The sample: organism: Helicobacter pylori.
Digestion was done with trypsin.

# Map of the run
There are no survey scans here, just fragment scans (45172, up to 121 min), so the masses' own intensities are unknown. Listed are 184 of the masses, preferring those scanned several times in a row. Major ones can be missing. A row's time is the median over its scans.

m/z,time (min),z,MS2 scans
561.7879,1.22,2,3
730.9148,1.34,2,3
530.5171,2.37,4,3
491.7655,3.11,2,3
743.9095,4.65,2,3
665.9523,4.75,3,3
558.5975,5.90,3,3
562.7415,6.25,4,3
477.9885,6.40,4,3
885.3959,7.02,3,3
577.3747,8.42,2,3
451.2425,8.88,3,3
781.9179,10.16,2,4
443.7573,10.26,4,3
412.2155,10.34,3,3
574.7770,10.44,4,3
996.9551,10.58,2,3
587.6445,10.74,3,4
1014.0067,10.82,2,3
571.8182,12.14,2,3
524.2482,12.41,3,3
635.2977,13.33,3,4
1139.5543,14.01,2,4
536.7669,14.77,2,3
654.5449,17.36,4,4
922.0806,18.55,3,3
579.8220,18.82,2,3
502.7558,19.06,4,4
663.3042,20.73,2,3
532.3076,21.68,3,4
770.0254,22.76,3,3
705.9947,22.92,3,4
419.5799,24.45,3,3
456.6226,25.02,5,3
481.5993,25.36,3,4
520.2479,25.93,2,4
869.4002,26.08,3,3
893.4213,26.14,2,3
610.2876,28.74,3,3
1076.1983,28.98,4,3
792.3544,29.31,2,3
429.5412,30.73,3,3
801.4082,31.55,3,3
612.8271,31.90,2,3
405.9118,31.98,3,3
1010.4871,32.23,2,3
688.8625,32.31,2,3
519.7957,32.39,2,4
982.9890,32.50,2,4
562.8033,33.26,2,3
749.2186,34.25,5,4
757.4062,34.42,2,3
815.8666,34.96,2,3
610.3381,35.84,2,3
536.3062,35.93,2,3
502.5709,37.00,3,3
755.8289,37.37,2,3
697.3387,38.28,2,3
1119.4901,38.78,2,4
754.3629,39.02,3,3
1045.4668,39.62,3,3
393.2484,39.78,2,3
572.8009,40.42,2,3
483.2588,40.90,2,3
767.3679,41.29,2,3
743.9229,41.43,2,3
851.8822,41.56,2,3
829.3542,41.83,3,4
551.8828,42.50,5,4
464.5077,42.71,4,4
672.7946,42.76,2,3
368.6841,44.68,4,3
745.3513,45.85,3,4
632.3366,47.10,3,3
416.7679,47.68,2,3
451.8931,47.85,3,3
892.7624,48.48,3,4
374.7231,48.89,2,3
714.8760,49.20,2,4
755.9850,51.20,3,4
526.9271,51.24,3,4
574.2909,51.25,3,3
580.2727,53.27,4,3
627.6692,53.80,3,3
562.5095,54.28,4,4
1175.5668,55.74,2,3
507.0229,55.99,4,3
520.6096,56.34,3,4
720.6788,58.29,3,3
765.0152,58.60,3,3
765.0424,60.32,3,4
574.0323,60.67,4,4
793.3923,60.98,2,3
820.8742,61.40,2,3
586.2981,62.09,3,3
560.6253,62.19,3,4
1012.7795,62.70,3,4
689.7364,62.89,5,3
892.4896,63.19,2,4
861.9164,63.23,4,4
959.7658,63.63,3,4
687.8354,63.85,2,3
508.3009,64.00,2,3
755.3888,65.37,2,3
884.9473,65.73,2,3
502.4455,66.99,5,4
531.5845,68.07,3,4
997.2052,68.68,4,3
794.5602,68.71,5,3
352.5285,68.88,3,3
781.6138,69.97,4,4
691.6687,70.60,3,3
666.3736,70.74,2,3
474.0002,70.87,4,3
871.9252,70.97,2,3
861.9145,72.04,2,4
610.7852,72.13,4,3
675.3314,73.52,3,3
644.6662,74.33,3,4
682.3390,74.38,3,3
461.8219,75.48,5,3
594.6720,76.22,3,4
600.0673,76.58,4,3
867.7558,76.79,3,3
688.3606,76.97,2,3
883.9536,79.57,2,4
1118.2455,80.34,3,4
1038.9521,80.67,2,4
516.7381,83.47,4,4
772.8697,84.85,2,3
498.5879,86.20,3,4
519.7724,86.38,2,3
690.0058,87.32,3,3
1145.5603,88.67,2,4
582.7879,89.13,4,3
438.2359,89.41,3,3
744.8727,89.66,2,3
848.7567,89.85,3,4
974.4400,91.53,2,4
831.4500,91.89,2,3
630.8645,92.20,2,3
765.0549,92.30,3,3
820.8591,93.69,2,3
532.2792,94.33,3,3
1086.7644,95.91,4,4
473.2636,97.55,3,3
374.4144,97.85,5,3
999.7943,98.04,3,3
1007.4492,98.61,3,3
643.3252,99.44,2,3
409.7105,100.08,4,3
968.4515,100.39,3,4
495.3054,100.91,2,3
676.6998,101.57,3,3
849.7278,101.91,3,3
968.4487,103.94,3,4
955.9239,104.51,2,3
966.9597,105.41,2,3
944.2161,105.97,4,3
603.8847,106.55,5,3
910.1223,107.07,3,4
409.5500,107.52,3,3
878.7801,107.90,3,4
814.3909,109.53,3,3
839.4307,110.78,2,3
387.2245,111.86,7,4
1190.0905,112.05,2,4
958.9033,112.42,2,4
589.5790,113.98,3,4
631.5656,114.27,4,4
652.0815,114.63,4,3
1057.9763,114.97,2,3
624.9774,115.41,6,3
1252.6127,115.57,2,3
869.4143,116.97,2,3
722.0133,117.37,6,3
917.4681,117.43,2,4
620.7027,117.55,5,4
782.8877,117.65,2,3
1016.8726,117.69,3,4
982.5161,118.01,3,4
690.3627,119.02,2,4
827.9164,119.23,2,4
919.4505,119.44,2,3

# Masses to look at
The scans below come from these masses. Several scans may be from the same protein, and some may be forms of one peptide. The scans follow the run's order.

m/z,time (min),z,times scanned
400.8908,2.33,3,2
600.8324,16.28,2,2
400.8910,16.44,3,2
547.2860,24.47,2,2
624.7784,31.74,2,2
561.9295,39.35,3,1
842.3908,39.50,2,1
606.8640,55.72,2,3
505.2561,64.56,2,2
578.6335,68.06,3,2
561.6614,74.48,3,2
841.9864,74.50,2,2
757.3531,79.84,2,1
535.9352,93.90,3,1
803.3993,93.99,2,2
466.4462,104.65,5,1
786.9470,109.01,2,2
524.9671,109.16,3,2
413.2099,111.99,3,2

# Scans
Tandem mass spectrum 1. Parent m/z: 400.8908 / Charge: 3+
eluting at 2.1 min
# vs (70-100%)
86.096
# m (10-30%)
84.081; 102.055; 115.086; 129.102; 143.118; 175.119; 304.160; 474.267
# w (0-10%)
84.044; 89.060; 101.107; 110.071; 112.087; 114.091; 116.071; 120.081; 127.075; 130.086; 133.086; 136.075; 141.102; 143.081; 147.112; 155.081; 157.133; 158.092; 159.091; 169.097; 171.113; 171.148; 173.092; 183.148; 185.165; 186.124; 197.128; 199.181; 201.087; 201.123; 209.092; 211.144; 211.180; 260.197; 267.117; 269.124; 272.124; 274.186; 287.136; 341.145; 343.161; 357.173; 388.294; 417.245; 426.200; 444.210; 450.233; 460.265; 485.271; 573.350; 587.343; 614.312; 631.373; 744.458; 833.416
Fragment assignments: y1 +R (175.12), y2 +V (274.19), y4 +EA (474.27), y5 +L (587.34), b3 +LEN (357.17), b4 +K (485.27), b5 +E (614.31), y1-17 (158.09), int(AV-28) (143.12), int(AV) (171.11), int(EA-28) (173.09), int(EA) (201.09), immonium E-18 (84.04), immonium K-17 (84.08), immonium L/I (86.10), immonium K (101.11), immonium E (102.06), immonium R-17 (112.09)
Peptide call: LENKELEAVR (prob. 99%)
From: a variant or close relative of ATP F0F1 synthase subunit delta (B0X56_00680, A0ABD6QZ29)
Further peaks fit a co-eluting peptide: AAEAIINELKK, 3+, precursor 400.57. Ions: b2 (143.08), y1 (147.11), b3 (272.12), b4 (343.16), y3 (388.29), y5 (631.37), y6 (744.46)

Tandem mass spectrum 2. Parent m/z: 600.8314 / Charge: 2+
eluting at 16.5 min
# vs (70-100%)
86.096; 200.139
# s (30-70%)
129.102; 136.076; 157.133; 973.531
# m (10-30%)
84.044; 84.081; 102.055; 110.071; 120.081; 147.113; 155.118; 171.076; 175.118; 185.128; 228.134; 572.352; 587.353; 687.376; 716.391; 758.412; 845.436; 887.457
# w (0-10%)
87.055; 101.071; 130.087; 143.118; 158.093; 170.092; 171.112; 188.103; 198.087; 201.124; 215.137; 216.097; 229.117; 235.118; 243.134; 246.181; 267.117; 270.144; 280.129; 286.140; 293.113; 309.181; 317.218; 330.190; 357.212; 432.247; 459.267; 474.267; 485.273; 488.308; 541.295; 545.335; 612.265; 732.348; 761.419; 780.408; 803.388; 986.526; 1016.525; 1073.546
The same neutral mass as scan 1, at another charge, but 14 min later. Recurring here: scan 1's b4, y1, y4 and y5.
Fragment assignments: y1 +R (175.12), y4 +EAV (474.27), y5 +L (587.35), y6 +E (716.39), b2 +LE (243.13), b4 +NK (485.27), y1-17 (158.09), a2 (215.14), immonium E-18 (84.04), immonium K-17 (84.08), immonium L/I (86.10), immonium N (87.06), immonium E (102.06)
Peptide call: LENKELEAVR (prob. 98%)
From: a variant or close relative of ATP F0F1 synthase subunit delta (B0X56_00680, A0ABD6QZ29)

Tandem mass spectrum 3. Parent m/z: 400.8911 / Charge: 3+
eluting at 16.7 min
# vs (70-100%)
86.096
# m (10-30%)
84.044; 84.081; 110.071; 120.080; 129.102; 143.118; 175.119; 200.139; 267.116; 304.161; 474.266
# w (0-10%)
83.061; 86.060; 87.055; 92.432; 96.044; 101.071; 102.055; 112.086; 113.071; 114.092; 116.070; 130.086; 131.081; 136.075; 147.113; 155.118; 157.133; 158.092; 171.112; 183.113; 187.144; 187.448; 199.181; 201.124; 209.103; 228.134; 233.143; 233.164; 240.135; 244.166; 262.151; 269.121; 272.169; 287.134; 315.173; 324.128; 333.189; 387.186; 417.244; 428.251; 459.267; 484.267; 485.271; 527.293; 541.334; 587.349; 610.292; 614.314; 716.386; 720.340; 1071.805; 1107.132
Same precursor as scan 1, but 15 min later. Recurring here: that scan's b4, b5, y1, y4 and y5.
Fragment assignments: y1 +R (175.12), y4 +EAV (474.27), y5 +L (587.35), y6 +E (716.39), b4 (485.27), b5 +E (614.31), y1-17 (158.09), int(AV-28) (143.12), int(AV) (171.11), immonium E-18 (84.04), immonium K-17 (84.08), immonium L/I (86.10), immonium N (87.06), immonium E (102.06), immonium R-17 (112.09)
Peptide call: LENKELEAVR (prob. 90%)
From: a variant or close relative of ATP F0F1 synthase subunit delta (B0X56_00680, A0ABD6QZ29)

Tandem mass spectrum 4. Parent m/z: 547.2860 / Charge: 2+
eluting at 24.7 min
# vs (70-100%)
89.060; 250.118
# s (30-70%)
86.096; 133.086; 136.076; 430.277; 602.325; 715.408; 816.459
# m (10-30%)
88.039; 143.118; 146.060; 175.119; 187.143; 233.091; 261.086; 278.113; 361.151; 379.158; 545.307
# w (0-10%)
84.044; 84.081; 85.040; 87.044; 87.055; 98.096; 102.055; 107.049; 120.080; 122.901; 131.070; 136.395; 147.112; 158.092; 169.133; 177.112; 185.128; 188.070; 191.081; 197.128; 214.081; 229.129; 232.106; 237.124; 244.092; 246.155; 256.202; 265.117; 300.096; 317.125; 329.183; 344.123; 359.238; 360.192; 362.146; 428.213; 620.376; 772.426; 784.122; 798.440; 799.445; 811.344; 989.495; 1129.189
Fragment assignments: y1 +R (175.12), y2 +A (246.16), y3 +L (359.24), y4 +A (430.28), y5 +D (545.31), y6 +G (602.33), y7 +I (715.41), y8 +T (816.46), b2 +NY (278.11), b3 +T (379.16), y1-17 (158.09), y2-17 (229.13), y8-18 (798.44), b2-17 (261.09), b3-18 (361.15), a1 (87.06), a2 (250.12), int(AL) (185.13), int(YT-28) (237.12), int(GDA) (244.09), int(YT) (265.12), immonium L/I (86.10), immonium D (88.04), immonium Y (136.08)
Peptide call: NYTIGDALAR (prob. 99%)
From: Leucine--tRNA ligase (leuS, Q9ZJ63)

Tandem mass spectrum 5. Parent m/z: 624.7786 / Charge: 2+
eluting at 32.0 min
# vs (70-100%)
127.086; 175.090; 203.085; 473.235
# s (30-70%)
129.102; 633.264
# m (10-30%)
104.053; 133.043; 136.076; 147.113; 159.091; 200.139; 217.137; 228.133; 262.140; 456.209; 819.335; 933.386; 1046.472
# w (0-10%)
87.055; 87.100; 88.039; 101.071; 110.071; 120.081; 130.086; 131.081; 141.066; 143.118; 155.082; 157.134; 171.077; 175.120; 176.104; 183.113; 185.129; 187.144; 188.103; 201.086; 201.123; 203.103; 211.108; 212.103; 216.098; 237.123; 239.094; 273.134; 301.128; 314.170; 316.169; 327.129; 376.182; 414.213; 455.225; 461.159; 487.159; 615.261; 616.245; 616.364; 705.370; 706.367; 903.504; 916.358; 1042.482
Fragment assignments: y1 +K (147.11), y2 +D (262.14), y3 +N (376.18), y4 +P (473.24), y5 +C(cam) (633.26), y7 +NW (933.39), y8 +L (1046.47), b2 +AM (203.09), b3 +L (316.17), y1-18 (129.10), y1-17 (130.09), y4-18 (455.23), y4-17 (456.21), y5-18 (615.26), y5-17 (616.25), y7-17 (916.36), a2 (175.09), int(LN-28) (200.14), int(PN) (212.10), int(LN) (228.13), int(NW-28) (273.13), int(NW) (301.13), int(PND) (327.13), int(LNW) (414.21), int(NWC(cam)) (461.16), int(C(cam)PND) (487.16), immonium N (87.06), immonium D (88.04), immonium M (104.05), immonium C(cam) (133.04), immonium W (159.09)
Peptide call: AMLNWC(cam)PNDK (prob. 99%)
From: Leucine--tRNA ligase (leuS, Q9ZJ63)

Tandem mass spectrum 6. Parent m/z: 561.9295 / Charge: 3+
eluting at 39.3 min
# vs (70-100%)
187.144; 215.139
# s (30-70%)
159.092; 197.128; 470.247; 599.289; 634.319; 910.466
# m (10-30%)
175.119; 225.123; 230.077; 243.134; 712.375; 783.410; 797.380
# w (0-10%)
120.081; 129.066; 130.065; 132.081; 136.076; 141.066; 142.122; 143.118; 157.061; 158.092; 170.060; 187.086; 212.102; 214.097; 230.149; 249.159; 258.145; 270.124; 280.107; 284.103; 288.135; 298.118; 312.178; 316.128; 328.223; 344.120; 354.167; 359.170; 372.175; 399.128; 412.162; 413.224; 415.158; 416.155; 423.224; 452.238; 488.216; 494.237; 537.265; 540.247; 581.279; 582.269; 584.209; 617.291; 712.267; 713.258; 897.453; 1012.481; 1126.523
Fragment assignments: y1 +R (175.12), y2 +H (312.18), y8 (897.45), y9 +D (1012.48), y10 +N (1126.52), b2 +EL (243.13), b3 +E (372.18), y1-17 (158.09), b2-18 (225.12), b3-18 (354.17), b4-18 (540.25), a2 (215.14), int(WND) (416.16), immonium W (159.09)
Peptide call: ELEWNDSALE(cam)GAHR (prob. 60%); alternatively ELEWNDSALEGAH(cam)R (prob. 5%); alternatively none of these (prob. 35%)
Positional isomers that this scan does not fully resolve.
From: a variant or close relative of Leucine--tRNA ligase (leuS, Q9ZJ63), if the peptide is right

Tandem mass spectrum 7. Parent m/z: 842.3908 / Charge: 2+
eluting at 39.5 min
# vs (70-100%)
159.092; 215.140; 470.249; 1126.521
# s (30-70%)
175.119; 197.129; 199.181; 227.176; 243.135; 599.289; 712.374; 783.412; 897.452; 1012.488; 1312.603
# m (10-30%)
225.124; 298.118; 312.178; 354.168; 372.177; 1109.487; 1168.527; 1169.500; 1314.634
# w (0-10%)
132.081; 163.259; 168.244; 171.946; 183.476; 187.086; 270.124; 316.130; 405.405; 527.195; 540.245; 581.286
Fragment assignments: y1 +R (175.12), y2 +H (312.18), y8 (897.45), y9 +D (1012.49), y10 +N (1126.52), y11 +W (1312.60), b2 +EL (243.14), b3 +E (372.18), y10-17 (1109.49), b2-18 (225.12), b3-18 (354.17), b4-18 (540.25), a2 (215.14), int(EW-18) (298.12), int(EW) (316.13), immonium W (159.09)
Peptide call: ELEWNDSALE(cam)GAHR (prob. 60%); alternatively ELEWNDSALEGAH(cam)R (prob. 5%); alternatively none of these (prob. 35%)
Positional isomers that this scan does not fully resolve.
From: a variant or close relative of Leucine--tRNA ligase (leuS, Q9ZJ63), if the peptide is right

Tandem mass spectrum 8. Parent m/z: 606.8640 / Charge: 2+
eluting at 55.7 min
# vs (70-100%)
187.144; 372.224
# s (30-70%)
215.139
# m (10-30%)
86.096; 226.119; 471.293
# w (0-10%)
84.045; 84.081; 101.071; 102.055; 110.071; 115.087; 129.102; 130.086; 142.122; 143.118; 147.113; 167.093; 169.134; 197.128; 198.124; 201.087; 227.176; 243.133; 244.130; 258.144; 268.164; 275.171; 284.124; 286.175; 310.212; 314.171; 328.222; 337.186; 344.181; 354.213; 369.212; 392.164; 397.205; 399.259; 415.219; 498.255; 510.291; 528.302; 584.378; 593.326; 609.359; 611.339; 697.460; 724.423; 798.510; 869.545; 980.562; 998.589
Fragment assignments: y1 +K (147.11), y2 +Q (275.17), y3 +P (372.22), y4 +V (471.29), y5 +L (584.38), y6 +L (697.46), y7 +T (798.51), y8 +A (869.55), y9 +E (998.59), b2 +TL (215.14), b3 +E (344.18), b4 +A (415.22), y1-18 (129.10), y1-17 (130.09), y2-17 (258.14), y3-18 (354.21), b2-18 (197.13), b4-18 (397.21), b5-18 (498.26), b6-18 (611.34), b7-18 (724.42), a2 (187.14), int(PQ-28) (198.12), int(EA) (201.09), int(PQ) (226.12), int(LL) (227.18), int(LE) (243.13), int(ATL-18) (268.16), int(ATL) (286.18), int(LVP) (310.21), int(LEA) (314.17), int(TLL) (328.22), int(ATLL) (399.26), immonium E-18 (84.05), immonium K-17 (84.08), immonium L/I (86.10), immonium Q (101.07), immonium E (102.06)
Peptide call: TLEATLLVPQK (prob. 99%)
From: ATP F0F1 synthase subunit delta (B0X56_00680, A0ABD6QZ29)

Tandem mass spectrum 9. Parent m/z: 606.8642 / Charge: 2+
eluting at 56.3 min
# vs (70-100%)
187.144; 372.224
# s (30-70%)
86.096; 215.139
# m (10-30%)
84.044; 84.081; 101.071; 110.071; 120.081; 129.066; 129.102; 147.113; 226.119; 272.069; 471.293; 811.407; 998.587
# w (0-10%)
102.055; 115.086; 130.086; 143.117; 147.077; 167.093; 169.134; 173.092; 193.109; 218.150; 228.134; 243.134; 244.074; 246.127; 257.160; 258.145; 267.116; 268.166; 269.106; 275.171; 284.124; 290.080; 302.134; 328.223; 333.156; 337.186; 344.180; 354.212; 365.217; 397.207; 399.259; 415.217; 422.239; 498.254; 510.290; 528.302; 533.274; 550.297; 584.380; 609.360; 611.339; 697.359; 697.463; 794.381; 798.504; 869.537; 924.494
Same precursor as scan 8. Shared peaks include scan 8's y2, y3, y4, y5, y6, y7, y8 and y9.
Fragment assignments: y1 +K (147.11), y2 +Q (275.17), y3 +P (372.22), y4 +V (471.29), y5 +L (584.38), y6 +L (697.46), y7 +T (798.50), y8 +A (869.54), y9 +E (998.59), b2 +TL (215.14), b3 +E (344.18), b4 +A (415.22), y1-18 (129.10), y1-17 (130.09), y2-18 (257.16), y2-17 (258.15), y3-18 (354.21), b4-18 (397.21), b5-18 (498.25), b6-18 (611.34), a2 (187.14), int(AT) (173.09), int(PQ) (226.12), int(LE) (243.13), int(EAT-18) (284.12), int(EAT) (302.13), int(TLL) (328.22), int(ATLL) (399.26), immonium E-18 (84.04), immonium K-17 (84.08), immonium L/I (86.10), immonium Q (101.07), immonium E (102.06)
Peptide call: TLEATLLVPQK (prob. 99%)
From: ATP F0F1 synthase subunit delta (B0X56_00680, A0ABD6QZ29)
Further peaks fit a co-eluting peptide: EC(cam)LNFQGFAK, 2+, precursor 607.29. Ions: y2 (218.15), b2 (290.08), y3 (365.22), y4 (422.24), y5 (550.30), y7 (811.41), y8 (924.49)

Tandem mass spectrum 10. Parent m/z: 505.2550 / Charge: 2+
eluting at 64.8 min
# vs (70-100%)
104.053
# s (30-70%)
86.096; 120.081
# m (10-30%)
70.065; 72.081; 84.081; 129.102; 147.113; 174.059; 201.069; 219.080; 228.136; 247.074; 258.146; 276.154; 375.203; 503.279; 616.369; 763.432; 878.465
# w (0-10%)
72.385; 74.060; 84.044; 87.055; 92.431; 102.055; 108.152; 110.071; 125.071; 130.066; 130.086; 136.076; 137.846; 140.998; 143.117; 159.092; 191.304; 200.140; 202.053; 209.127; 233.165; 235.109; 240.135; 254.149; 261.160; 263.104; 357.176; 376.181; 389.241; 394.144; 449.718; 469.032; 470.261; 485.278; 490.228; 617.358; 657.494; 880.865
Fragment assignments: y1 +K (147.11), y2 +E (276.15), y3 +I (389.24), y4 +N (503.28), y5 +I (616.37), y6 +F (763.43), y7 +D (878.47), b2 +MD (247.07), b3 +F (394.14), y1-18 (129.10), y1-17 (130.09), y2-18 (258.15), y4-18 (485.28), a2 (219.08), int(IN-28) (200.14), int(IN) (228.14), int(FI-28) (233.17), int(DF-28) (235.11), int(FI) (261.16), int(DF) (263.10), int(NIE) (357.18), int(FIN) (375.20), int(INIE) (470.26), int(DFIN) (490.23), immonium E-18 (84.04), immonium K-17 (84.08), immonium L/I (86.10), immonium N (87.06), immonium E (102.06), immonium M (104.05), immonium F (120.08)
Peptide call: MDFINIEK (prob. 99%)
From: Leucine--tRNA ligase (leuS, Q9ZJ63)

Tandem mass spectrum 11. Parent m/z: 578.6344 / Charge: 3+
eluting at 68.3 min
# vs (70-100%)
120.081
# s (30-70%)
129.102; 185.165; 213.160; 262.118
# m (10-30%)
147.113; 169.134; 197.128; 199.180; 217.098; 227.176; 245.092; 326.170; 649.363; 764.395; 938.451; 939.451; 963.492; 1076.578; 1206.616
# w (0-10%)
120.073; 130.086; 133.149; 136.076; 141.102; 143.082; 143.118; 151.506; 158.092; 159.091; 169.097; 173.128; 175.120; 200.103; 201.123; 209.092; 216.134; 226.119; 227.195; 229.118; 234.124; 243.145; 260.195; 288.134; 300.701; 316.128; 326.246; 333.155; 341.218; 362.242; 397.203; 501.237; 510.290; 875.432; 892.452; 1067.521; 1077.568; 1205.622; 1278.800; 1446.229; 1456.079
Fragment assignments: y1 +K (147.11), y3 +SK (362.24), y5 +TW (649.36), y6 +D (764.40), y7 +Q (892.45), y8 +A (963.49), y9 +I (1076.58), y10 +E (1205.62), b2 +FN (262.12), b3 +A (333.16), y1-18 (129.10), y1-17 (130.09), y7-17 (875.43), b2-17 (245.09), b3-17 (316.13), b10-18 (1067.52), a2 (234.12), int(AP-28) (141.10), int(AP) (169.10), int(PV-28) (169.13), int(PV) (197.13), int(AQ) (200.10), int(VE-28) (201.12), int(SK) (216.13), int(VE) (229.12), int(TW) (288.13), int(PVE) (326.17), int(PVEIA) (510.29), immonium F (120.08), immonium W (159.09), y10+i (1206.62)
Peptide call: FNAPVEIAQDTWSKK (prob. 99%)
From: ATP F0F1 synthase subunit delta (B0X56_00680, A0ABD6QZ29)

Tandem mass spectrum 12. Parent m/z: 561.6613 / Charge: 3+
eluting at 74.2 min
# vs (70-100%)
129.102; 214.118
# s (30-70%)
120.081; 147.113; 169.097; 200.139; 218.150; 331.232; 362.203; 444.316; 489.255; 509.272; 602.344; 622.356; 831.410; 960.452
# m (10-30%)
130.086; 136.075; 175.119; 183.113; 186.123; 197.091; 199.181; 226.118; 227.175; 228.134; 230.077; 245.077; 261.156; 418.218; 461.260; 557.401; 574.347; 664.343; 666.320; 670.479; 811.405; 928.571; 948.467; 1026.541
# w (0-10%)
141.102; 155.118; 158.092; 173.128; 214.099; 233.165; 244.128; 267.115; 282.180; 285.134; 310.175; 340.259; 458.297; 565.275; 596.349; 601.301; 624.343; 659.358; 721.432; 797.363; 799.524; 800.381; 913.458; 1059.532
Fragment assignments: y1 +K (147.11), y2 +A (218.15), y3 +L (331.23), y4 +I (444.32), y5 +I (557.40), y6 +I (670.48), y7 +E (799.52), y8 +E (928.57), b2 +VN (214.12), y1-18 (129.10), y1-17 (130.09), y2-18 (200.14), b2-17 (197.09), b3-17 (310.18), a2 (186.12), int(III) (340.26)
Peptide call: VNINADKEEIIILAK (prob. 99%)
From: a variant or close relative of Leucine--tRNA ligase (leuS, Q9ZJ63)

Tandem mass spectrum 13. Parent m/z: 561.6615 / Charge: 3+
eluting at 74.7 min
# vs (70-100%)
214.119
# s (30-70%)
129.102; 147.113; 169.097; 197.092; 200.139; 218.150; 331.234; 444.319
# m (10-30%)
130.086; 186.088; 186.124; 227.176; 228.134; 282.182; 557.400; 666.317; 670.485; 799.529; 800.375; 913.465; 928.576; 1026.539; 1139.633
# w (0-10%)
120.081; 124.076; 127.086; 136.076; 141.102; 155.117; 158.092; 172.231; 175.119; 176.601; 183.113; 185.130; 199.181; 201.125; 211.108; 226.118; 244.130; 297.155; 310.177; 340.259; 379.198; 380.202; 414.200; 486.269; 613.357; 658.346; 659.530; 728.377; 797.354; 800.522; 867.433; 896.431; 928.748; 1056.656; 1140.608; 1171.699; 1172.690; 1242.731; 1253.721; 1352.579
The same precursor as scan 12. The peaks in common include scan 12's y1, y2, y3, y4, y5, y6, y7 and y8.
Fragment assignments: y1 +K (147.11), y2 +A (218.15), y3 +L (331.23), y4 +I (444.32), y5 +I (557.40), y6 +I (670.49), y7 +E (799.53), y8 +E (928.58), y10 +DK (1171.70), y11 +A (1242.73), b2 +VN (214.12), y1-18 (129.10), y1-17 (130.09), y2-18 (200.14), y2-17 (201.13), y11-17^2 (613.36), b2-17 (197.09), b3-17 (310.18), a2 (186.12), int(NA-28) (158.09), int(LA) (185.13), int(NA) (186.09), int(II-28) (199.18), int(II) (227.18), int(NI) (228.13), int(DK) (244.13), int(III) (340.26), int(INAD) (414.20)
Peptide call: VNINADKEEIIILAK (prob. 99%)
From: a variant or close relative of Leucine--tRNA ligase (leuS, Q9ZJ63)

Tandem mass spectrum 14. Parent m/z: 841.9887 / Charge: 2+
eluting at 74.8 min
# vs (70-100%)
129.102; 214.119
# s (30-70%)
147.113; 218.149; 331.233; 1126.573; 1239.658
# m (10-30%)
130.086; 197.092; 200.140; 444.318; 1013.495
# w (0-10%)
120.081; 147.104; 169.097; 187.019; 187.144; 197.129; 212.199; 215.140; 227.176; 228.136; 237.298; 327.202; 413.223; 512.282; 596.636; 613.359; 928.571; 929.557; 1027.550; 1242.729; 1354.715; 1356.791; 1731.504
Same neutral mass as scan 13, at another charge and at about the same time. Recurring here: scan 13's b2, y1, y2, y3, y4, y8 and y11.
Fragment assignments: y1 +K (147.11), y2 +A (218.15), y3 +L (331.23), y4 +I (444.32), y8 (928.57), y11 +ADK (1242.73), b2 +VN (214.12), b3 +I (327.20), b5 +NA (512.28), b9 (1013.50), b10 +I (1126.57), b11 +I (1239.66), y1-18 (129.10), y1-17 (130.09), y2-18 (200.14), y11-17^2 (613.36), b2-17 (197.09), int(II) (227.18), int(NI) (228.14)
Peptide call: VNINADKEEIIILAK (prob. 99%)
From: a variant or close relative of Leucine--tRNA ligase (leuS, Q9ZJ63)

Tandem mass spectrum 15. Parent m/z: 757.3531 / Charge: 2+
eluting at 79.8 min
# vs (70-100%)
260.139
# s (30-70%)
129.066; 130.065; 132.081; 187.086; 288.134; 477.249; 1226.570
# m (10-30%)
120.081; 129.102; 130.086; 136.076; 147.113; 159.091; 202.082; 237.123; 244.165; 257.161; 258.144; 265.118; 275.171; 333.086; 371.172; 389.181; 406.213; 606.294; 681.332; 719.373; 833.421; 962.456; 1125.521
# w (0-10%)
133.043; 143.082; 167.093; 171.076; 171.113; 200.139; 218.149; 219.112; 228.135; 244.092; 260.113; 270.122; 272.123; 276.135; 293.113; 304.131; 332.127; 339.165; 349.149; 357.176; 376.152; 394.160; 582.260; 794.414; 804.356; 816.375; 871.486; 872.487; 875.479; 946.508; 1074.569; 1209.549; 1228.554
Fragment assignments: y1 +K (147.11), y2 +Q (275.17), y3 +M (406.21), y4 +A (477.25), y5 +E (606.29), y6 +I (719.37), y7 +N (833.42), y8 +E (962.46), y9 +Y (1125.52), y10 +T (1226.57), b2 +TW (288.13), b3 +T (389.18), y1-18 (129.10), y1-17 (130.09), y2-18 (257.16), y2-17 (258.14), y10-17 (1209.55), b2-18 (270.12), b3-18 (371.17), a2 (260.14), int(NI-28) (200.14), int(NI) (228.14), int(TY-28) (237.12), int(EN) (244.09), int(TY) (265.12), int(YE) (293.11), int(EAM) (332.13), int(ENI-18) (339.17), int(ENI) (357.18), int(TYE-18) (376.15), int(TYE) (394.16), immonium Y (136.08), immonium W (159.09)
Peptide call: TWTYENIEAMQK (prob. 99%)
From: Leucine--tRNA ligase (leuS, Q9ZJ63)

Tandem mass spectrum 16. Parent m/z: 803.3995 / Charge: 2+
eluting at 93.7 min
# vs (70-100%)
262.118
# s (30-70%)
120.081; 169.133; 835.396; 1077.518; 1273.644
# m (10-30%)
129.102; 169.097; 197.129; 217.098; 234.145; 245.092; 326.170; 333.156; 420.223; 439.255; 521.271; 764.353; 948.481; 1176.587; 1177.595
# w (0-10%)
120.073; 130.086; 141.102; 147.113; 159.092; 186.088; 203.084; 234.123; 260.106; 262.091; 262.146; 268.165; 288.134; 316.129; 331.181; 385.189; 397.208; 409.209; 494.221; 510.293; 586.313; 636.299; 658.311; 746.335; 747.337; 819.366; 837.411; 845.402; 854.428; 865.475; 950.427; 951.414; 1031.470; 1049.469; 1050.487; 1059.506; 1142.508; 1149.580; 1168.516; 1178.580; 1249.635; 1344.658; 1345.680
Relative to scan 11, this peptide measures about 128.10 Da lighter. The peaks in common include scan 11's b2, b3 and y1. Moved by the same mass: that scan's y3 to 234.15 (y2 here), y5 to 521.27 (y4 here), y6 to 636.30 (y5 here), y7 to 764.35 (y6 here), y8 to 835.40 (y7 here).
Fragment assignments: y1 +K (147.11), y2 +S (234.15), y3 +W (420.22), y4 +T (521.27), y5 +D (636.30), y6 +Q (764.35), y7 +A (835.40), y8 +I (948.48), y9 +E (1077.52), y10 +V (1176.59), y11 +P (1273.64), b2 +FN (262.12), b3 +A (333.16), b6 +PVE (658.31), y1-18 (129.10), y1-17 (130.09), y6-17 (747.34), y9-18 (1059.51), b2-17 (245.09), b3-17 (316.13), a2 (234.12), int(AP-28) (141.10), int(AP) (169.10), int(PV-28) (169.13), int(NA) (186.09), int(PV) (197.13), int(APV) (268.17), int(TW) (288.13), int(PVE) (326.17), int(APVE) (397.21), int(PVEI) (439.26), int(PVEIA) (510.29), immonium F (120.08), immonium W (159.09), y10+i (1177.60)
Peptide call: FNAPVEIAQDTWSK (prob. 99%)
From: ATP F0F1 synthase subunit delta (B0X56_00680, A0ABD6QZ29)

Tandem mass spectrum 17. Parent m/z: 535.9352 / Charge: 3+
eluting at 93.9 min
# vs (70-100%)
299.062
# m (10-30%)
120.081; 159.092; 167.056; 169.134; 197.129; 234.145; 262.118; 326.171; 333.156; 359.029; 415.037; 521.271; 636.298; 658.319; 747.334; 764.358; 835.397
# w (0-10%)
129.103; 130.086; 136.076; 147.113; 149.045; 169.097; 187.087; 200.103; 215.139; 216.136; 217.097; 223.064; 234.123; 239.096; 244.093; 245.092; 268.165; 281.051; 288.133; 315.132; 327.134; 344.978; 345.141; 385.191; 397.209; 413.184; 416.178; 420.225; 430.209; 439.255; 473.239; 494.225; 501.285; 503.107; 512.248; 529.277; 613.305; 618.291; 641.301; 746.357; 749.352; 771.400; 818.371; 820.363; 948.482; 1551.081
Same neutral mass as scan 16, at another charge and at about the same time. The peaks in common include that scan's y1, y2, y3, y4, y5, y6, y7 and y8.
Fragment assignments: y1 +K (147.11), y2 +S (234.15), y3 +W (420.23), y4 +T (521.27), y5 +D (636.30), y6 +Q (764.36), y7 +A (835.40), y8 +I (948.48), b2 +FN (262.12), b3 +A (333.16), b4 +P (430.21), b5 +V (529.28), b6 +E (658.32), b7 +I (771.40), y1-18 (129.10), y1-17 (130.09), y2-18 (216.14), y5-18 (618.29), y6-17 (747.33), y7-17 (818.37), b2-17 (245.09), b4-17 (413.18), b5-17 (512.25), a2 (234.12), a5 (501.29), int(AP) (169.10), int(PV-28) (169.13), int(PV) (197.13), int(AQ) (200.10), int(QD) (244.09), int(APV) (268.17), int(TW) (288.13), int(AQD) (315.13), int(PVE) (326.17), int(QDT) (345.14), int(APVE) (397.21), int(AQDT) (416.18), int(PVEI) (439.26), immonium F (120.08), immonium W (159.09)
Peptide call: FNAPVEIAQDTWSK (prob. 99%)
From: ATP F0F1 synthase subunit delta (B0X56_00680, A0ABD6QZ29)

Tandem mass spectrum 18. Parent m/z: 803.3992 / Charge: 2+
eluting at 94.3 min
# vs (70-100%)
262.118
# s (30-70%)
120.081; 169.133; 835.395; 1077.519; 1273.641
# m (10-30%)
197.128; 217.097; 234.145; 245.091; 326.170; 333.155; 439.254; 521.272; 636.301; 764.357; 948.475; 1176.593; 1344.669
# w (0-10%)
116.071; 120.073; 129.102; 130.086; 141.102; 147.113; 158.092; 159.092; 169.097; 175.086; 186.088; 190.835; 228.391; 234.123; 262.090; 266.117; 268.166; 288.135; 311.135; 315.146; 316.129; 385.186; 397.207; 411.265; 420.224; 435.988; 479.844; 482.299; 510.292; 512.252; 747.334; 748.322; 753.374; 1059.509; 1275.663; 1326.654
The same neutral mass as scan 17, at another charge and at about the same time. The peaks in common include that scan's y1, y2, y3, y4, y5, y6, y7 and y8.
Fragment assignments: y1 +K (147.11), y2 +S (234.15), y3 +W (420.22), y4 +T (521.27), y5 +D (636.30), y6 +Q (764.36), y7 +A (835.40), y8 +I (948.48), y9 +E (1077.52), y10 +V (1176.59), y11 +P (1273.64), y12 +A (1344.67), b2 +FN (262.12), b3 +A (333.16), y1-18 (129.10), y1-17 (130.09), y6-17 (747.33), y9-18 (1059.51), b2-17 (245.09), b3-18 (315.15), b3-17 (316.13), b5-17 (512.25), a2 (234.12), int(AP-28) (141.10), int(NA-28) (158.09), int(AP) (169.10), int(PV-28) (169.13), int(NA) (186.09), int(PV) (197.13), int(APV) (268.17), int(TW) (288.14), int(PVE) (326.17), int(APVE) (397.21), int(PVEI) (439.25), int(PVEIA) (510.29), immonium F (120.08), immonium W (159.09)
Peptide call: FNAPVEIAQDTWSK (prob. 99%)
From: ATP F0F1 synthase subunit delta (B0X56_00680, A0ABD6QZ29)

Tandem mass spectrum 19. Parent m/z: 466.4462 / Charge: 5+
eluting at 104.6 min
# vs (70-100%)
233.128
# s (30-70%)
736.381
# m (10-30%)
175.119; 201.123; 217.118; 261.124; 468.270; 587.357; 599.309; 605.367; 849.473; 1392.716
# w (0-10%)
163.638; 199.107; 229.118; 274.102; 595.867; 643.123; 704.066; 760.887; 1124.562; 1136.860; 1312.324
Fragment assignments: y1 +R (175.12), y4 +GHV (468.27), y5 +M (599.31), y6 +H (736.38), b5 (605.37), b5-18 (587.36), int(SGE) (274.10)
Peptide call: KYILSMLPYPSGEIHMGHVR (prob. 90%)
From: Leucine--tRNA ligase (leuS, Q9ZJ63)

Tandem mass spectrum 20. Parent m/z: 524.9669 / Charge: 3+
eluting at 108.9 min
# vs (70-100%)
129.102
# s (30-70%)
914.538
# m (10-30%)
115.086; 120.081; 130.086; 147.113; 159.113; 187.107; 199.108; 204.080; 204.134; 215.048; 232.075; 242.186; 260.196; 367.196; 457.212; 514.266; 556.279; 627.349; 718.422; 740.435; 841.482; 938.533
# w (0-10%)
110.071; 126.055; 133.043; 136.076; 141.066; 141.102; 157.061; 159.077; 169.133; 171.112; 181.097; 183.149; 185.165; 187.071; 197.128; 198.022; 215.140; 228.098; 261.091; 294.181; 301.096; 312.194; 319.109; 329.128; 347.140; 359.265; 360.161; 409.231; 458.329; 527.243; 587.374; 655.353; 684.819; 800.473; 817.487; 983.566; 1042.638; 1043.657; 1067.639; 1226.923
Fragment assignments: y1 +K (147.11), y2 +L (260.20), y3 +V (359.27), y4 +V (458.33), y5 +E (587.37), y6 +M (718.42), y7 +V (817.49), y8 +P (914.54), y9 +K (1042.64), b2 +AC(cam) (232.08), b3 +S (319.11), y1-18 (129.10), y1-17 (130.09), y2-18 (242.19), b3-18 (301.10), a2 (204.08), int(C(cam)SV-18) (329.13), int(C(cam)SV) (347.14), int(VME) (360.16), int(PVME) (457.21), int(PVMEV) (556.28), immonium C(cam) (133.04)
Peptide call: AC(cam)SVLKPVMEVVLK (prob. 99%)
From: ATP F0F1 synthase subunit delta (B0X56_00680, A0ABD6QZ29)

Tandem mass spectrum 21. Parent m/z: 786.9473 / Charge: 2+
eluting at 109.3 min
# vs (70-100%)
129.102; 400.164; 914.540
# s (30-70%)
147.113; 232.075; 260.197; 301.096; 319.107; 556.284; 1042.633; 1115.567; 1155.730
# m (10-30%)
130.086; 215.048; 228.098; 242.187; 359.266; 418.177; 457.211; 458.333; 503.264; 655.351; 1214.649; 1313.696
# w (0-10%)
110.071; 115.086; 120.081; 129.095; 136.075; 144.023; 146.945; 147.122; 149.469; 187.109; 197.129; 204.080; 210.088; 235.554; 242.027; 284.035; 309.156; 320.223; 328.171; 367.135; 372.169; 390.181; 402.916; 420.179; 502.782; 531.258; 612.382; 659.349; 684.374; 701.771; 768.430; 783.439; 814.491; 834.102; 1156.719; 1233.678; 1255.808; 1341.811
The same neutral mass as scan 20, at another charge and at about the same time. The peaks in common include that scan's b2, b3, y1, y2, y3, y4, y8 and y9.
Fragment assignments: y1 +K (147.11), y2 +L (260.20), y3 +V (359.27), y4 +V (458.33), y8 (914.54), y9 +K (1042.63), y10 +L (1155.73), y12 +SV (1341.81), b2 +AC(cam) (232.08), b3 +S (319.11), b4 +V (418.18), b5 +L (531.26), b6 +K (659.35), b10 (1115.57), b12 +VV (1313.70), y1-18 (129.10), y1-17 (130.09), y2-18 (242.19), b3-18 (301.10), b4-18 (400.16), a2 (204.08), a4 (390.18), a5 (503.26), int(SV) (187.11), int(PV) (197.13), int(PVM) (328.17), int(PVME) (457.21), int(PVMEV) (556.28), int(PVMEVV) (655.35)
Peptide call: AC(cam)SVLKPVMEVVLK (prob. 99%)
From: ATP F0F1 synthase subunit delta (B0X56_00680, A0ABD6QZ29)

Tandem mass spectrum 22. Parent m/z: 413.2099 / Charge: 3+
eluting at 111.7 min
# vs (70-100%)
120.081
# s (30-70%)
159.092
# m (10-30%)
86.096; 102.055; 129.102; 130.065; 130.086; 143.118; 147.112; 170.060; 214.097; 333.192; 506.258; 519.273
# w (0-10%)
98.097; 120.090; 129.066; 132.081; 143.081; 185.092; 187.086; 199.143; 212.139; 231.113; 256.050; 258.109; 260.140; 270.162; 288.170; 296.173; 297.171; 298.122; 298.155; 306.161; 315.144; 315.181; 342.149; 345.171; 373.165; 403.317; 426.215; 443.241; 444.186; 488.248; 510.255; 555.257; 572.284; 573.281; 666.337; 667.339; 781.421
Fragment assignments: y1 +K (147.11), y2 +W (333.19), y3 +W (519.27), y3^2 (260.14), y4 +F (666.34), y7^2 +WQE (555.26), b2 +KW (315.18), b3 +Q (443.24), b4 +E (572.28), y1-18 (129.10), y1-17 (130.09), b2-18 (297.17), b2-17 (298.16), b3-17 (426.22), int(QE) (258.11), int(WQ) (315.14), int(WW-28) (345.17), int(WW) (373.17), int(WQE) (444.19), immonium E (102.06), immonium F (120.08), immonium W (159.09)
Peptide call: KWQEFWWK (prob. 99%)
From: Leucine--tRNA ligase (leuS, Q9ZJ63)

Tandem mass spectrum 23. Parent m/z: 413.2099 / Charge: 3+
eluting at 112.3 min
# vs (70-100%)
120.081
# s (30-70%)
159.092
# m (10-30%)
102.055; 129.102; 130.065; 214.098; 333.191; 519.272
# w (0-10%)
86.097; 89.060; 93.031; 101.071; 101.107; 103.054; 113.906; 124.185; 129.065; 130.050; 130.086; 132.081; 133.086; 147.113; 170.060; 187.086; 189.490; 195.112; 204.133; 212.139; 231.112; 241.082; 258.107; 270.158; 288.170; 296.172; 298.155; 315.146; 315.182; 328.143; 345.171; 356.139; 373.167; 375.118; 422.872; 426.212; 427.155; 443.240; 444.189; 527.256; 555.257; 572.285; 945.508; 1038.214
Same precursor as scan 22. Recurring here: that scan's b2, b3, b4, y1, y2, y3 and y7^2.
Fragment assignments: y1 +K (147.11), y2 +W (333.19), y3 +W (519.27), y7^2 (555.26), b2 +KW (315.18), b3 +Q (443.24), b4 +E (572.29), y1-18 (129.10), y1-17 (130.09), b2-17 (298.16), b3-17 (426.21), a1 (101.11), int(QE) (258.11), int(WQ) (315.15), int(WW-28) (345.17), int(WW) (373.17), int(WQE) (444.19), immonium Q (101.07), immonium E (102.06), immonium F (120.08), immonium W (159.09)
Peptide call: KWQEFWWK (prob. 99%)
From: Leucine--tRNA ligase (leuS, Q9ZJ63)

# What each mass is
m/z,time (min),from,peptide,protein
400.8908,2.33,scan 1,LENKELEAVR,a variant or close relative of ATP F0F1 synthase subunit delta (A0ABD6QZ29)
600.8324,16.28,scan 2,LENKELEAVR,a variant or close relative of ATP F0F1 synthase subunit delta (A0ABD6QZ29)
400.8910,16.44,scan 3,LENKELEAVR,a variant or close relative of ATP F0F1 synthase subunit delta (A0ABD6QZ29)
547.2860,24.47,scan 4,NYTIGDALAR,leuS
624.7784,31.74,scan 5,AMLNWC(cam)PNDK,leuS
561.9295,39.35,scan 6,ELEWNDSALE(cam)GAHR (uncertain),"a variant or close relative of leuS, if the peptide is right"
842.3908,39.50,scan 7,ELEWNDSALE(cam)GAHR (uncertain),"a variant or close relative of leuS, if the peptide is right"
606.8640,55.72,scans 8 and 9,TLEATLLVPQK,ATP F0F1 synthase subunit delta (A0ABD6QZ29)
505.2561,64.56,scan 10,MDFINIEK,leuS
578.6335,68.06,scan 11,FNAPVEIAQDTWSKK,ATP F0F1 synthase subunit delta (A0ABD6QZ29)
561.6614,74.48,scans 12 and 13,VNINADKEEIIILAK,a variant or close relative of leuS
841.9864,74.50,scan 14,VNINADKEEIIILAK,a variant or close relative of leuS
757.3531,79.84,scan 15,TWTYENIEAMQK,leuS
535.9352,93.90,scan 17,FNAPVEIAQDTWSK,ATP F0F1 synthase subunit delta (A0ABD6QZ29)
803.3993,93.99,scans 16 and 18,FNAPVEIAQDTWSK,ATP F0F1 synthase subunit delta (A0ABD6QZ29)
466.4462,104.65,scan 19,KYILSMLPYPSGEIHMGHVR,leuS
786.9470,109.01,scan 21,AC(cam)SVLKPVMEVVLK,ATP F0F1 synthase subunit delta (A0ABD6QZ29)
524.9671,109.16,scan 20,AC(cam)SVLKPVMEVVLK,ATP F0F1 synthase subunit delta (A0ABD6QZ29)
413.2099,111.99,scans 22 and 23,KWQEFWWK,leuS

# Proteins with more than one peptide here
- Scans 1, 2, 3, 8, 9, 11, 16, 17, 18, 20 and 21: 5 peptides of ATP F0F1 synthase subunit delta (B0X56_00680, A0ABD6QZ29) or of its close relatives.
- Scans 4, 5, 10, 12, 13, 14, 15, 19, 22 and 23: 7 peptides of Leucine--tRNA ligase (leuS, Q9ZJ63) or of its close relatives. Scans 6 and 7 may belong here too.